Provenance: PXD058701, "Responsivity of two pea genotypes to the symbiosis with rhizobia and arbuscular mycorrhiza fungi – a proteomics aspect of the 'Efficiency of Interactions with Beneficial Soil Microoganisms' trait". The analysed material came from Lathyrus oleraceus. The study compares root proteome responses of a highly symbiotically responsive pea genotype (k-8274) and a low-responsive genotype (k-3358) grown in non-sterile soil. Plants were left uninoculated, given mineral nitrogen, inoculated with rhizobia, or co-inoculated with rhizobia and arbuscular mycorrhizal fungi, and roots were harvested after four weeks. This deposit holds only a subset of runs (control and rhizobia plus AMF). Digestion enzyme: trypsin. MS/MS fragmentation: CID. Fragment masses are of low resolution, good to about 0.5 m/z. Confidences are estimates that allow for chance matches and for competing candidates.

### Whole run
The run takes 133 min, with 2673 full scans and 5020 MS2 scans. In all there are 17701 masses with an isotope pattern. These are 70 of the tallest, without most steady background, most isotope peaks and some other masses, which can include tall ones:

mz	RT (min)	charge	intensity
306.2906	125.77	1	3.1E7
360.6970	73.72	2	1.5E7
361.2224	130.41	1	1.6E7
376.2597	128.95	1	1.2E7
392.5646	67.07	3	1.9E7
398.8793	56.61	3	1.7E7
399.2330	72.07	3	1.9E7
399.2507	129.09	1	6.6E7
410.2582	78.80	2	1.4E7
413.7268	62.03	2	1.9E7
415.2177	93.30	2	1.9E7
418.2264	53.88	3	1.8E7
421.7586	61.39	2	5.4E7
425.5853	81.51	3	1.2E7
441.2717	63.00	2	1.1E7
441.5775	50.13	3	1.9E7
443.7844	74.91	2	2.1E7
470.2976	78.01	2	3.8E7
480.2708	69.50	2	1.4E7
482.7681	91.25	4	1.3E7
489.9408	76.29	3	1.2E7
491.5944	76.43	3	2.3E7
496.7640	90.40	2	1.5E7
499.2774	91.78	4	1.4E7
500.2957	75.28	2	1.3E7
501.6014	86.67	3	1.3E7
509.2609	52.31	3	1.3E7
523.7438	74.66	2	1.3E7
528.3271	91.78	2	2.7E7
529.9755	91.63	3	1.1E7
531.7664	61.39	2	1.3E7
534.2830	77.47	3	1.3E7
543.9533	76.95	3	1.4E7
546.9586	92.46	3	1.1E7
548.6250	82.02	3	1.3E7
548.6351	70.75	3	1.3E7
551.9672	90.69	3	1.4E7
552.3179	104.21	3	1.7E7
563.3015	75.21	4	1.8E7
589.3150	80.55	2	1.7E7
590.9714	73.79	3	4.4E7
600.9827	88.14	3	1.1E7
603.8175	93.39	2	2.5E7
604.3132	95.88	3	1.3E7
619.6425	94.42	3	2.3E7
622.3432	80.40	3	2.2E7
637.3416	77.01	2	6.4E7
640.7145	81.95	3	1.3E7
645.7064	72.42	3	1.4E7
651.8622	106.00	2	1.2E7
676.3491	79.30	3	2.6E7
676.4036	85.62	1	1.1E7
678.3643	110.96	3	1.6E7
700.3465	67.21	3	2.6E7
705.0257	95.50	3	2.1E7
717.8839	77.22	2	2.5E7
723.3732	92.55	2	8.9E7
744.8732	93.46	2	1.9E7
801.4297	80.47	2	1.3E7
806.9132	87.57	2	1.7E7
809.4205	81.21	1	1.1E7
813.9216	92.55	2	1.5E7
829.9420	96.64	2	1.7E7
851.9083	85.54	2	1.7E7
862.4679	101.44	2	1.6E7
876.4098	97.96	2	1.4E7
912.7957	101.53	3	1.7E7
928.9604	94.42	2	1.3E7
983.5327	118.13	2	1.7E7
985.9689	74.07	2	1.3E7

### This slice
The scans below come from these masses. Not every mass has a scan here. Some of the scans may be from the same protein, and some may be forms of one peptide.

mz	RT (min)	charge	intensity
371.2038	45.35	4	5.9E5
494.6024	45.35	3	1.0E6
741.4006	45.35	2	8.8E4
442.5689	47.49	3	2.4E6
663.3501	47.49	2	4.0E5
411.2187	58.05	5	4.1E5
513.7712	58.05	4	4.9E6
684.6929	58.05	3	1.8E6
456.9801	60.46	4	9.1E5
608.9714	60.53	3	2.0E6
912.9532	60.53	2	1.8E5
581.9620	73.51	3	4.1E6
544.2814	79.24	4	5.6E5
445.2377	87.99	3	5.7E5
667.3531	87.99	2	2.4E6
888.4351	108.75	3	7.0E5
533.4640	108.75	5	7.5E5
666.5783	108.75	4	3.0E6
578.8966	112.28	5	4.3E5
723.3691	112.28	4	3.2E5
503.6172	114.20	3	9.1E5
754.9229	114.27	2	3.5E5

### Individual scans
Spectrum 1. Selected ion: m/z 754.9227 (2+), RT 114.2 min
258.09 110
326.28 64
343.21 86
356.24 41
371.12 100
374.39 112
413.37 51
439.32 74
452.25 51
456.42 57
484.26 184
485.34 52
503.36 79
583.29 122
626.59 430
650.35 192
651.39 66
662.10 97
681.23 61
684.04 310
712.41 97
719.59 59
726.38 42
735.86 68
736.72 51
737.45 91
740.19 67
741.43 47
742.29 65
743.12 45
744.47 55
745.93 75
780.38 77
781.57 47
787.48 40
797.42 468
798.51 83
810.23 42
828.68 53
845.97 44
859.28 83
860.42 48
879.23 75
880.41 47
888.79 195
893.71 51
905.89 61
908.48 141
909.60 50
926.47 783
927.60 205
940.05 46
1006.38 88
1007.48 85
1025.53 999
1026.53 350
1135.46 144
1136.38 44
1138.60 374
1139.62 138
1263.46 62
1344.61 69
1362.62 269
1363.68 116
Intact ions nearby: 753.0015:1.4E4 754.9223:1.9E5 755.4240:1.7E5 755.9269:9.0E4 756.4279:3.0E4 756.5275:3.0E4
Best hit: AADLLVEFFEKVK, 99%
Peak annotations: 374.39 -> y3, 503.36 -> y4, 650.35 -> y5, 797.42 -> y6, 926.47 -> y7, 1025.53 -> y8, 1138.60 -> y9, 626.59 -> y10(2+), 684.04 -> y11(2+), 719.59 -> y12(2+), 258.09 -> b3, 371.12 -> b4, 484.26 -> b5, 583.29 -> b6, 712.41 -> b7, 859.28 -> b8, 1006.38 -> b9, 1135.46 -> b10, 1362.62 -> b12, 356.24 -> y3-H2O, 780.38 -> y6-NH3, 908.48 -> y7-H2O, 1344.61 -> b12-H2O, 343.21 -> a4, 745.93 -> precursor-H2O(2+), 651.39 -> y5+i, 781.57 -> y6-NH3+i, 798.51 -> y6+i, 860.42 -> b8+i, 909.60 -> y7-H2O+i, 927.60 -> y7+i, 1026.53 -> y8+i, 1136.38 -> b10+i, 1139.62 -> y9+i, 1363.68 -> b12+i

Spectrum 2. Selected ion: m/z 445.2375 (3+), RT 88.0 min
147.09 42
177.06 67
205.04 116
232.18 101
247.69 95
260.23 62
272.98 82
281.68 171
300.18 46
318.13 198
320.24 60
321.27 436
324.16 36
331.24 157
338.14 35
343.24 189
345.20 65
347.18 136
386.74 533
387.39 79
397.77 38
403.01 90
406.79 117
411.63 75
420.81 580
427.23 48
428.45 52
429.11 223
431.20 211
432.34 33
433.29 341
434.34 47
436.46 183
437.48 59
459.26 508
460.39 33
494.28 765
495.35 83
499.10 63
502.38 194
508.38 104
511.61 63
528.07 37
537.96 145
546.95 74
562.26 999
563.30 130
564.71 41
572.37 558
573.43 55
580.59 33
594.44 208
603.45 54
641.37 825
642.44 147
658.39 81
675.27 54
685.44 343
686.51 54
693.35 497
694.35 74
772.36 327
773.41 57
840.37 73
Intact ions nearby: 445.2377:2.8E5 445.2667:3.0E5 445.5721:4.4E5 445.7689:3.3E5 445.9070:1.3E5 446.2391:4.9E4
Best hit: RYLEMFYALK, 99%
Peak annotations: 147.09 -> y1, 260.23 -> y2, 331.24 -> y3, 494.28 -> y4, 247.69 -> y4(2+), 641.37 -> y5, 321.27 -> y5(2+), 772.36 -> y6, 386.74 -> y6(2+), 320.24 -> b2, 433.29 -> b3, 562.26 -> b4, 281.68 -> b4(2+), 693.35 -> b5, 347.18 -> b5(2+), 840.37 -> b6, 420.81 -> b6(2+), 502.38 -> b7(2+), 537.96 -> b8(2+), 594.44 -> b9(2+), 434.34 -> b3+i, 495.35 -> y4+i, 563.30 -> b4+i, 642.44 -> y5+i, 694.35 -> b5+i, 773.41 -> y6+i

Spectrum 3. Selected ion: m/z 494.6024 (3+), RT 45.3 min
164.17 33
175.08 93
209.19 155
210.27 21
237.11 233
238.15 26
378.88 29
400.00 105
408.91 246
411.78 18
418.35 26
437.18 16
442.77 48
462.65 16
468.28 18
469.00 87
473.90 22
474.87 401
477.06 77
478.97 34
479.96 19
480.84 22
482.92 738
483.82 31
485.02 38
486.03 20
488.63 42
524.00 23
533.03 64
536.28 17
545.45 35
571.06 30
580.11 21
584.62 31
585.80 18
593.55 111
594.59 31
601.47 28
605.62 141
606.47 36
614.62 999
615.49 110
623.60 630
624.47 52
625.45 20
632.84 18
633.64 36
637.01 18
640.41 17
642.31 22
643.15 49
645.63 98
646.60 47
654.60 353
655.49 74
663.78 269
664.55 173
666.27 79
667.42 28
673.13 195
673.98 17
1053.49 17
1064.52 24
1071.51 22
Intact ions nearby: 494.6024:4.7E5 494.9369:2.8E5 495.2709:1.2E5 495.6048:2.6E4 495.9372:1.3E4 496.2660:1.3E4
Best hit: HVSNLDRLESRR, 99%
Peak annotations: 175.08 -> y1, 418.35 -> y3, 408.91 -> y6(2+), 580.11 -> y9(2+), 623.60 -> y10(2+), 673.13 -> y11(2+), 237.11 -> b2, 666.27 -> b6, 1064.52 -> b9, 654.60 -> b11(2+), 642.31 -> y5-H2O, 663.78 -> y11-H2O(2+), 209.19 -> a2, 667.42 -> b6+i

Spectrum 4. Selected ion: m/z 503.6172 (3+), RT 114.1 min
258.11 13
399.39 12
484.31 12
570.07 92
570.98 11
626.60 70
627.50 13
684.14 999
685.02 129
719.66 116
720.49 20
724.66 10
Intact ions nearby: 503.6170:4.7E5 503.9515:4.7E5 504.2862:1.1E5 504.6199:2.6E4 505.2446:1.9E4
Same neutral mass as scan 1, at another charge and at about the same time. Shared peaks include scan 1's b3, b5, y10(2+), y11(2+) and y12(2+).
Best hit: AADLLVEFFEKVK, 99%
Peak annotations: 570.07 -> y9(2+), 626.60 -> y10(2+), 684.14 -> y11(2+), 719.66 -> y12(2+), 258.11 -> b3, 484.31 -> b5

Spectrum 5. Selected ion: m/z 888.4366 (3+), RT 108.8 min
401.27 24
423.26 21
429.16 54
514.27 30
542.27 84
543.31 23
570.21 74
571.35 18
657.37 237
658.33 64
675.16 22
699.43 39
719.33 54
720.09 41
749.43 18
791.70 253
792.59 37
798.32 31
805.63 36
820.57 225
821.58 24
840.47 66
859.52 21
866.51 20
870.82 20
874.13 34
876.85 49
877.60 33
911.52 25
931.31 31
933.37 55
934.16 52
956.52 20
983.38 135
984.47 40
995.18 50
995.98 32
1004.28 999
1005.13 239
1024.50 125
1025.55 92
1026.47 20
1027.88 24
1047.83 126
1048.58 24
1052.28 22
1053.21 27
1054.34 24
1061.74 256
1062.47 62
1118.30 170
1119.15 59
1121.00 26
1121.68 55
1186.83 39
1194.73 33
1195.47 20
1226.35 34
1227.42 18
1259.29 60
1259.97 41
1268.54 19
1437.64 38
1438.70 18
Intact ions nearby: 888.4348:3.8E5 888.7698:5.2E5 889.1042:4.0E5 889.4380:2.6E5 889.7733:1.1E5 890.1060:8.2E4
Best hit: SGFHIDPYHGDRAADLLVEFFEK, 99%
Peak annotations: 423.26 -> y3, 699.43 -> y5, 798.32 -> y6, 911.52 -> y7, 1024.50 -> y8, 719.33 -> y12(2+), 805.63 -> y14(2+), 874.13 -> y15(2+), 1004.28 -> y17(2+), 1061.74 -> y18(2+), 1118.30 -> y19(2+), 791.70 -> y20(3+), 429.16 -> b4, 542.27 -> b5, 657.37 -> b6, 1226.35 -> b11, 820.57 -> b15(2+), 876.85 -> b16(2+), 933.37 -> b17(2+), 983.38 -> b18(2+), 1047.83 -> b19(2+), 1121.00 -> b20(2+), 1194.73 -> b21(2+), 1259.29 -> b22(2+), 514.27 -> a5, 543.31 -> b5+i, 658.33 -> b6+i, 1025.55 -> y8+i, 1227.42 -> b11+i

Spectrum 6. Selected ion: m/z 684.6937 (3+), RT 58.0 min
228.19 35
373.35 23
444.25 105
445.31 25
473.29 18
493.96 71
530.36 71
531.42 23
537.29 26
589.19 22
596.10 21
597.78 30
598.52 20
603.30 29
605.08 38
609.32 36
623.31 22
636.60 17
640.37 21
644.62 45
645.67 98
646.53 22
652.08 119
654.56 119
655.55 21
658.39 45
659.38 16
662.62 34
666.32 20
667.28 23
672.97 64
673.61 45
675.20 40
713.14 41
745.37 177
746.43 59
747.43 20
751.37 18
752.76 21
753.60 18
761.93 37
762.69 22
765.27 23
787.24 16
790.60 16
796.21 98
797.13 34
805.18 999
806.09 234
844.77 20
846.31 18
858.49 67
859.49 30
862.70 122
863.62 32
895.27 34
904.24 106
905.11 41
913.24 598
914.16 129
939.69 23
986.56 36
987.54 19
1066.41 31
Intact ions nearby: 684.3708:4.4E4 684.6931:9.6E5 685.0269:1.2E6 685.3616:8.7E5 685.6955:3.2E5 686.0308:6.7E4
Best hit: VKTDPSHWDKISQGGLQR, 99%
Peak annotations: 473.29 -> y4, 530.36 -> y5, 658.39 -> y6, 745.37 -> y7, 858.49 -> y8, 986.56 -> y9, 493.96 -> y9(2+), 805.18 -> y14(2+), 862.70 -> y15(2+), 913.24 -> y16(2+), 652.08 -> y17(3+), 228.19 -> b2, 444.25 -> b4, 1066.41 -> b9, 597.78 -> b10(2+), 654.56 -> b11(2+), 761.93 -> b13(2+), 640.37 -> y6-H2O, 796.21 -> y14-H2O(2+), 904.24 -> y16-H2O(2+), 445.31 -> b4+i, 531.42 -> y5+i, 659.38 -> y6+i, 746.43 -> y7+i, 859.49 -> y8+i, 987.54 -> y9+i

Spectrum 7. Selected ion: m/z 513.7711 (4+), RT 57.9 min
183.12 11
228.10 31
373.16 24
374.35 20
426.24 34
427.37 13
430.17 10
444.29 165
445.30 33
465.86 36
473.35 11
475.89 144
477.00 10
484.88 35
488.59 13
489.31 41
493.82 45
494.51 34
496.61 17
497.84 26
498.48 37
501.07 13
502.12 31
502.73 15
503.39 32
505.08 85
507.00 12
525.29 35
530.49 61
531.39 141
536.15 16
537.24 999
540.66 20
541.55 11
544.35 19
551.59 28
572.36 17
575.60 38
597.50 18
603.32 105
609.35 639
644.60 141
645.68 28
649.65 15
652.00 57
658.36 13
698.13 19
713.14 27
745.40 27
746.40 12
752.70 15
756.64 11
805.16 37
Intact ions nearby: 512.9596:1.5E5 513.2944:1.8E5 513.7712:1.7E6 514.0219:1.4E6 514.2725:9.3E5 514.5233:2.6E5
Same neutral mass as scan 6, in a different charge state and at about the same time. Shared peaks include that scan's b2, b4, y5, y7, y9(2+) and y14(2+).
Best hit: VKTDPSHWDKISQGGLQR, 99%
Peak annotations: 530.49 -> y5, 745.40 -> y7, 493.82 -> y9(2+), 551.59 -> y10(2+), 644.60 -> y11(2+), 713.14 -> y12(2+), 475.89 -> y12(3+), 505.08 -> y13(3+), 805.16 -> y14(2+), 537.24 -> y14(3+), 609.35 -> y16(3+), 228.10 -> b2, 444.29 -> b4, 426.24 -> b4-H2O, 531.39 -> y14-H2O(3+) or y14-NH3(3+), 427.37 -> b4-H2O+i, 445.30 -> b4+i, 746.40 -> y7+i

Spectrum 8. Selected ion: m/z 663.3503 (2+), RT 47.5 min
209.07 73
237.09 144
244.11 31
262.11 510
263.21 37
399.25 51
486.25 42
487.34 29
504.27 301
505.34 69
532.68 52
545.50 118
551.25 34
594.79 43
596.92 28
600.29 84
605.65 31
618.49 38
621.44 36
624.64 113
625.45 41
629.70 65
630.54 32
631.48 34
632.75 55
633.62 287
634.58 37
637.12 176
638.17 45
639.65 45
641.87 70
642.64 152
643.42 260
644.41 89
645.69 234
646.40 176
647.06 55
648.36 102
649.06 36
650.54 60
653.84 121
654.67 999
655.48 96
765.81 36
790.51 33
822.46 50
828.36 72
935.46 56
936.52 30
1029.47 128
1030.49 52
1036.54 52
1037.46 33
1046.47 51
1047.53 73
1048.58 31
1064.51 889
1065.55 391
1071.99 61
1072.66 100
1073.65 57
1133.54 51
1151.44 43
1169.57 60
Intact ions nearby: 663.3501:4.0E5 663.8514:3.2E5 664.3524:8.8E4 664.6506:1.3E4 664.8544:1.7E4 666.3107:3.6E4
Compared with scan 3, this peptide measures about 156.10 Da lighter. The peaks in common include that scan's b2 and b9. Moved by the same mass, divided by the ion's charge: scan 3's y3 to 262.11 (y2 here), y10(2+) to 545.50 (y9(2+) here), y11(2+) to 594.79 (y10(2+) here).
Best hit: HVSNLDRLESR, 99%
Peak annotations: 262.11 -> y2, 504.27 -> y4, 545.50 -> y9(2+), 594.79 -> y10(2+), 237.09 -> b2, 551.25 -> b5, 822.46 -> b7, 935.46 -> b8, 1064.51 -> b9, 1151.44 -> b10, 244.11 -> y2-H2O, 486.25 -> y4-H2O, 643.42 -> y5-NH3, 1072.66 -> y9-NH3, 648.36 -> b6-H2O, 1046.47 -> b9-H2O, 1047.53 -> b9-NH3, 1133.54 -> b10-H2O, 209.07 -> a2, 1036.54 -> a9, 654.67 -> precursor-H2O(2+), 505.34 -> y4+i, 644.41 -> y5-NH3+i, 936.52 -> b8+i, 1048.58 -> b9-NH3+i, 1065.55 -> b9+i, 1073.65 -> y9-NH3+i

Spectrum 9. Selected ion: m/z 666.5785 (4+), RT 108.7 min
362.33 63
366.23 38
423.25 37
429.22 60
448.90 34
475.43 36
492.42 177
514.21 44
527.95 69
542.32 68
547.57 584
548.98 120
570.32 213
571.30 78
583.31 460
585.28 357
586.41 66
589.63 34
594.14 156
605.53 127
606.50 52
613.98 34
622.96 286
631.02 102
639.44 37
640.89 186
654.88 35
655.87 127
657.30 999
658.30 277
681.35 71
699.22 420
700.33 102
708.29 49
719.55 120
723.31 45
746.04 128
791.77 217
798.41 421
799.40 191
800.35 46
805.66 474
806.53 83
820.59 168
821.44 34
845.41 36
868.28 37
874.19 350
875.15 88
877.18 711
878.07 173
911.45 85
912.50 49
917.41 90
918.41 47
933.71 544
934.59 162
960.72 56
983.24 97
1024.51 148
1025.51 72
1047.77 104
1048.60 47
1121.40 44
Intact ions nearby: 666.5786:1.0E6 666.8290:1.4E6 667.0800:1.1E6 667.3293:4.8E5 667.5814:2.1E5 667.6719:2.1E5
The same neutral mass as scan 5, at another charge and at about the same time. Recurring here: that scan's y3, y5, y6, y7, y8, y12(2+), y14(2+) and y15(2+).
Best hit: SGFHIDPYHGDRAADLLVEFFEK, 99%
Peak annotations: 423.25 -> y3, 570.32 -> y4, 699.22 -> y5, 798.41 -> y6, 911.45 -> y7, 1024.51 -> y8, 719.55 -> y12(2+), 805.66 -> y14(2+), 874.19 -> y15(2+), 583.31 -> y15(3+), 746.04 -> y19(3+), 429.22 -> b4, 542.32 -> b5, 657.30 -> b6, 917.41 -> b8, 613.98 -> b11(2+), 820.59 -> b15(2+), 547.57 -> b15(3+), 877.18 -> b16(2+), 585.28 -> b16(3+), 933.71 -> b17(2+), 622.96 -> b17(3+), 983.24 -> b18(2+), 655.87 -> b18(3+), 1047.77 -> b19(2+), 681.35 -> y5-H2O, 571.30 -> y4+i, 658.30 -> b6+i, 700.33 -> y5+i, 799.40 -> y6+i, 912.50 -> y7+i, 918.41 -> b8+i, 1025.51 -> y8+i

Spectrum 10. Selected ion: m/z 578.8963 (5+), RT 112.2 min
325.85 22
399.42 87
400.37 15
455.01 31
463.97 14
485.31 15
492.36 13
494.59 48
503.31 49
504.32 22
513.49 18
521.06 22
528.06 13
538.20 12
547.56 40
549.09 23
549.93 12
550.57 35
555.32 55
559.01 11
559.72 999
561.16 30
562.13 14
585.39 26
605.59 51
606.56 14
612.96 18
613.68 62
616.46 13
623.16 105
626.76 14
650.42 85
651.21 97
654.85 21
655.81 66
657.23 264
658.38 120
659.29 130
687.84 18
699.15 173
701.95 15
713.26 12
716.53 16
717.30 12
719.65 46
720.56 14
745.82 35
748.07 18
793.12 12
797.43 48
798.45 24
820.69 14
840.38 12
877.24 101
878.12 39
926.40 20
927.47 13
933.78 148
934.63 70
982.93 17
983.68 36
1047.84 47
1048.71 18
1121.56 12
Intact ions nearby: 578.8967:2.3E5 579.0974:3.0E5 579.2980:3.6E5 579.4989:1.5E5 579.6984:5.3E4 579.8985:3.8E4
Against scan 5, this peptide measures about 227.16 Da heavier. Shared peaks include scan 5's b6, b16(2+), b17(2+) and b19(2+). Shifted by that mass: scan 5's y3 to 650.42 (y5 here), y5 to 926.40 (y7 here).
Best hit: SGFHIDPYHGDRAADLLVEFFEKVK, 99%
Peak annotations: 503.31 -> y4, 650.42 -> y5, 325.85 -> y5(2+), 797.43 -> y6, 399.42 -> y6(2+), 926.40 -> y7, 719.65 -> y12(2+), 657.23 -> b6, 877.24 -> b16(2+), 933.78 -> b17(2+), 1047.84 -> b19(2+), 699.15 -> b19(3+), 504.32 -> y4+i, 658.38 -> b6+i, 798.45 -> y6+i, 927.47 -> y7+i

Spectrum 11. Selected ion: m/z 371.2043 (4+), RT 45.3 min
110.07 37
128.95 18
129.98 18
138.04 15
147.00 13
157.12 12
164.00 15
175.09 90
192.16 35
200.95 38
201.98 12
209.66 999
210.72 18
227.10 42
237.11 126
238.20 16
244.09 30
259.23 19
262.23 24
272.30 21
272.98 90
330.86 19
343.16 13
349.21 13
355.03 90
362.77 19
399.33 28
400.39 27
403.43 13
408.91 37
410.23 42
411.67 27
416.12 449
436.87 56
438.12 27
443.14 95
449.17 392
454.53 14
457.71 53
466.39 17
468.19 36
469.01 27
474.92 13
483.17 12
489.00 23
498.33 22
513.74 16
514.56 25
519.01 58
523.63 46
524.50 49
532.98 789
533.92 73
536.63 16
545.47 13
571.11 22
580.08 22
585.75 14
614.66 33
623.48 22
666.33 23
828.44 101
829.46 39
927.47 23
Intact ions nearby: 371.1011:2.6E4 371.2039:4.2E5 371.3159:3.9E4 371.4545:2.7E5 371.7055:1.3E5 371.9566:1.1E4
Same neutral mass as scan 3, at another charge and at about the same time. Shared peaks include that scan's b2, b6, y1, y6(2+), y9(2+) and y10(2+).
Best hit: HVSNLDRLESRR, 99%
Peak annotations: 175.09 -> y1, 209.66 -> y3(2+), 408.91 -> y6(2+), 272.98 -> y6(3+), 580.08 -> y9(2+), 623.48 -> y10(2+), 416.12 -> y10(3+), 449.17 -> y11(3+), 237.11 -> b2, 438.12 -> b4, 666.33 -> b6, 411.67 -> b7(2+), 468.19 -> b8(2+), 532.98 -> b9(2+), 443.14 -> y11-H2O(3+)

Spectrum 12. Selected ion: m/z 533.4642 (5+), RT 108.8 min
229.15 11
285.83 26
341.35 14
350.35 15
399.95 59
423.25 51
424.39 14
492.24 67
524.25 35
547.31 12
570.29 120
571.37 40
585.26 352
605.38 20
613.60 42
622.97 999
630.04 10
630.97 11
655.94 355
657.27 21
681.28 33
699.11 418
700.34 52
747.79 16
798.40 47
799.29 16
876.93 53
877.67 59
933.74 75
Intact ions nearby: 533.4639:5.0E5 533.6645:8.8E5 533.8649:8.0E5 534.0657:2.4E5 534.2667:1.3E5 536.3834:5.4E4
The same neutral mass as scan 9, in a different charge state and at about the same time. The peaks in common include that scan's b16(2+), b16(3+), b17(2+), b17(3+), b18(3+), y3, y4 and y6.
Best hit: SGFHIDPYHGDRAADLLVEFFEK, 90%
Peak annotations: 423.25 -> y3, 570.29 -> y4, 285.83 -> y4(2+), 798.40 -> y6, 399.95 -> y6(2+), 657.27 -> b6, 876.93 -> b16(2+), 585.26 -> b16(3+), 933.74 -> b17(2+), 622.97 -> b17(3+), 655.94 -> b18(3+), 681.28 -> y5-H2O, 524.25 -> b5-H2O, 699.11 -> b19(3+) or y5, 424.39 -> y3+i, 571.37 -> y4+i, 799.29 -> y6+i

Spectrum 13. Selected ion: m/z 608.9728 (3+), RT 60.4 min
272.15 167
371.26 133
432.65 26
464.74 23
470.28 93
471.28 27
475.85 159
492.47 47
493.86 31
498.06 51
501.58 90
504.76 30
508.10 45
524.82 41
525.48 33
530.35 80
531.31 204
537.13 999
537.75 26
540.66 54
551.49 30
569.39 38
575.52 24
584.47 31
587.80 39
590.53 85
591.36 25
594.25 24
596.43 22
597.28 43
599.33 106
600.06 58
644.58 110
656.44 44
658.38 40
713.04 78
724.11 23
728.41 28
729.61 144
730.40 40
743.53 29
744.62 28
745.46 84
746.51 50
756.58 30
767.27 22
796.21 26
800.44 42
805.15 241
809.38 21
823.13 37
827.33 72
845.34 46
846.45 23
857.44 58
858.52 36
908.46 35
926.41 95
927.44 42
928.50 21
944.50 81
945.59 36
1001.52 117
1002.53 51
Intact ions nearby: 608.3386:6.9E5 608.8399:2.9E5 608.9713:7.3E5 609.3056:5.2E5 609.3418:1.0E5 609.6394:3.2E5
Relative to scan 7, this peptide measures about 227.16 Da lighter. The peaks in common include that scan's y5, y7, y9(2+), y10(2+), y11(2+), y12(2+), y14(2+) and y14(3+).
Best hit: TDPSHWDKISQGGLQR, 99%
Peak annotations: 530.35 -> y5, 658.38 -> y6, 745.46 -> y7, 493.86 -> y9(2+), 551.49 -> y10(2+), 644.58 -> y11(2+), 713.04 -> y12(2+), 756.58 -> y13(2+), 805.15 -> y14(2+), 537.13 -> y14(3+), 746.51 -> y7+i

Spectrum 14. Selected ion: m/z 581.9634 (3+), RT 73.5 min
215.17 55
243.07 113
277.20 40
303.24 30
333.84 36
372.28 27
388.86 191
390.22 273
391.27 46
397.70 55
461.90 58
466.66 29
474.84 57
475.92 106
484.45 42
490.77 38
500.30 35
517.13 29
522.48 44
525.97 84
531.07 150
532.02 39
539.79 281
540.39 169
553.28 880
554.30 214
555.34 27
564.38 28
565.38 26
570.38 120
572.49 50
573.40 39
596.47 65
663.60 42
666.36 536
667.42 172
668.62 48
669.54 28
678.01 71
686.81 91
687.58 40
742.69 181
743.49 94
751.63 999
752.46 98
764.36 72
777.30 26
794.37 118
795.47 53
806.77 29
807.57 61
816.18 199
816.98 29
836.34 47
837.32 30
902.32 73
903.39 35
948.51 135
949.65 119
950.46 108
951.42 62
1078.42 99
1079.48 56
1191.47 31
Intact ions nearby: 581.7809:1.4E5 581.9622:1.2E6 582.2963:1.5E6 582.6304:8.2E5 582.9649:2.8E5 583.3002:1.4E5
Best hit: IEEKYTWQIYSQR, 99%
Peak annotations: 303.24 -> y2, 390.22 -> y3, 553.28 -> y4, 277.20 -> y4(2+), 666.36 -> y5, 794.37 -> y6, 397.70 -> y6(2+), 490.77 -> y7(2+), 686.81 -> y10(2+), 751.63 -> y11(2+), 816.18 -> y12(2+), 243.07 -> b2, 500.30 -> b4, 764.36 -> b6, 475.92 -> b7(2+), 1078.42 -> b8, 539.79 -> b8(2+), 1191.47 -> b9, 596.47 -> b9(2+), 388.86 -> y6-H2O(2+), 215.17 -> a2, 391.27 -> y3+i, 554.30 -> y4+i, 667.42 -> y5+i, 795.47 -> y6+i, 1079.48 -> b8+i

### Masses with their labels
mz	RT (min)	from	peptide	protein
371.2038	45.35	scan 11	HVSNLDRLESRR	Sus1
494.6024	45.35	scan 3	HVSNLDRLESRR	Sus1
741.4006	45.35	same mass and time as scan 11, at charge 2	HVSNLDRLESRR	Sus1
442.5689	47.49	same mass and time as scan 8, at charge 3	HVSNLDRLESR	Sus1
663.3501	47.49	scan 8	HVSNLDRLESR	Sus1
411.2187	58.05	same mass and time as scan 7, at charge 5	VKTDPSHWDKISQGGLQR	Sus1
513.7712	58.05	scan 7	VKTDPSHWDKISQGGLQR	Sus1
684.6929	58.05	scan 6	VKTDPSHWDKISQGGLQR	Sus1
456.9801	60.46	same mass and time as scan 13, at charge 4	TDPSHWDKISQGGLQR	Sus1
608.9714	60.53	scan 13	TDPSHWDKISQGGLQR	Sus1
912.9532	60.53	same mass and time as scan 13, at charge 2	TDPSHWDKISQGGLQR	Sus1
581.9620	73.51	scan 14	IEEKYTWQIYSQR	Sus1
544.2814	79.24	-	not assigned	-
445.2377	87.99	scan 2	RYLEMFYALK	Sus1
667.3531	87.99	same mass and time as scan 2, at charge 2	RYLEMFYALK	Sus1
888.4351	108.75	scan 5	SGFHIDPYHGDRAADLLVEFFEK	Sus1
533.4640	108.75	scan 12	SGFHIDPYHGDRAADLLVEFFEK	Sus1
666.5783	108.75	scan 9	SGFHIDPYHGDRAADLLVEFFEK	Sus1
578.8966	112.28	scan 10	SGFHIDPYHGDRAADLLVEFFEKVK	Sus1
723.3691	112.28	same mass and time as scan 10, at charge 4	SGFHIDPYHGDRAADLLVEFFEKVK	Sus1
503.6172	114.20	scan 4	AADLLVEFFEKVK	Sus1
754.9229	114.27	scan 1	AADLLVEFFEKVK	Sus1

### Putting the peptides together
- Scans 1, 2, 3, 4, 5, 6, 7, 8, 9, 10, 11, 12, 13 and 14: 9 peptides of Sucrose synthase (Sus1, Q9T0M9). These scans cover residues 706-759 and 772-792 of its 806 residues.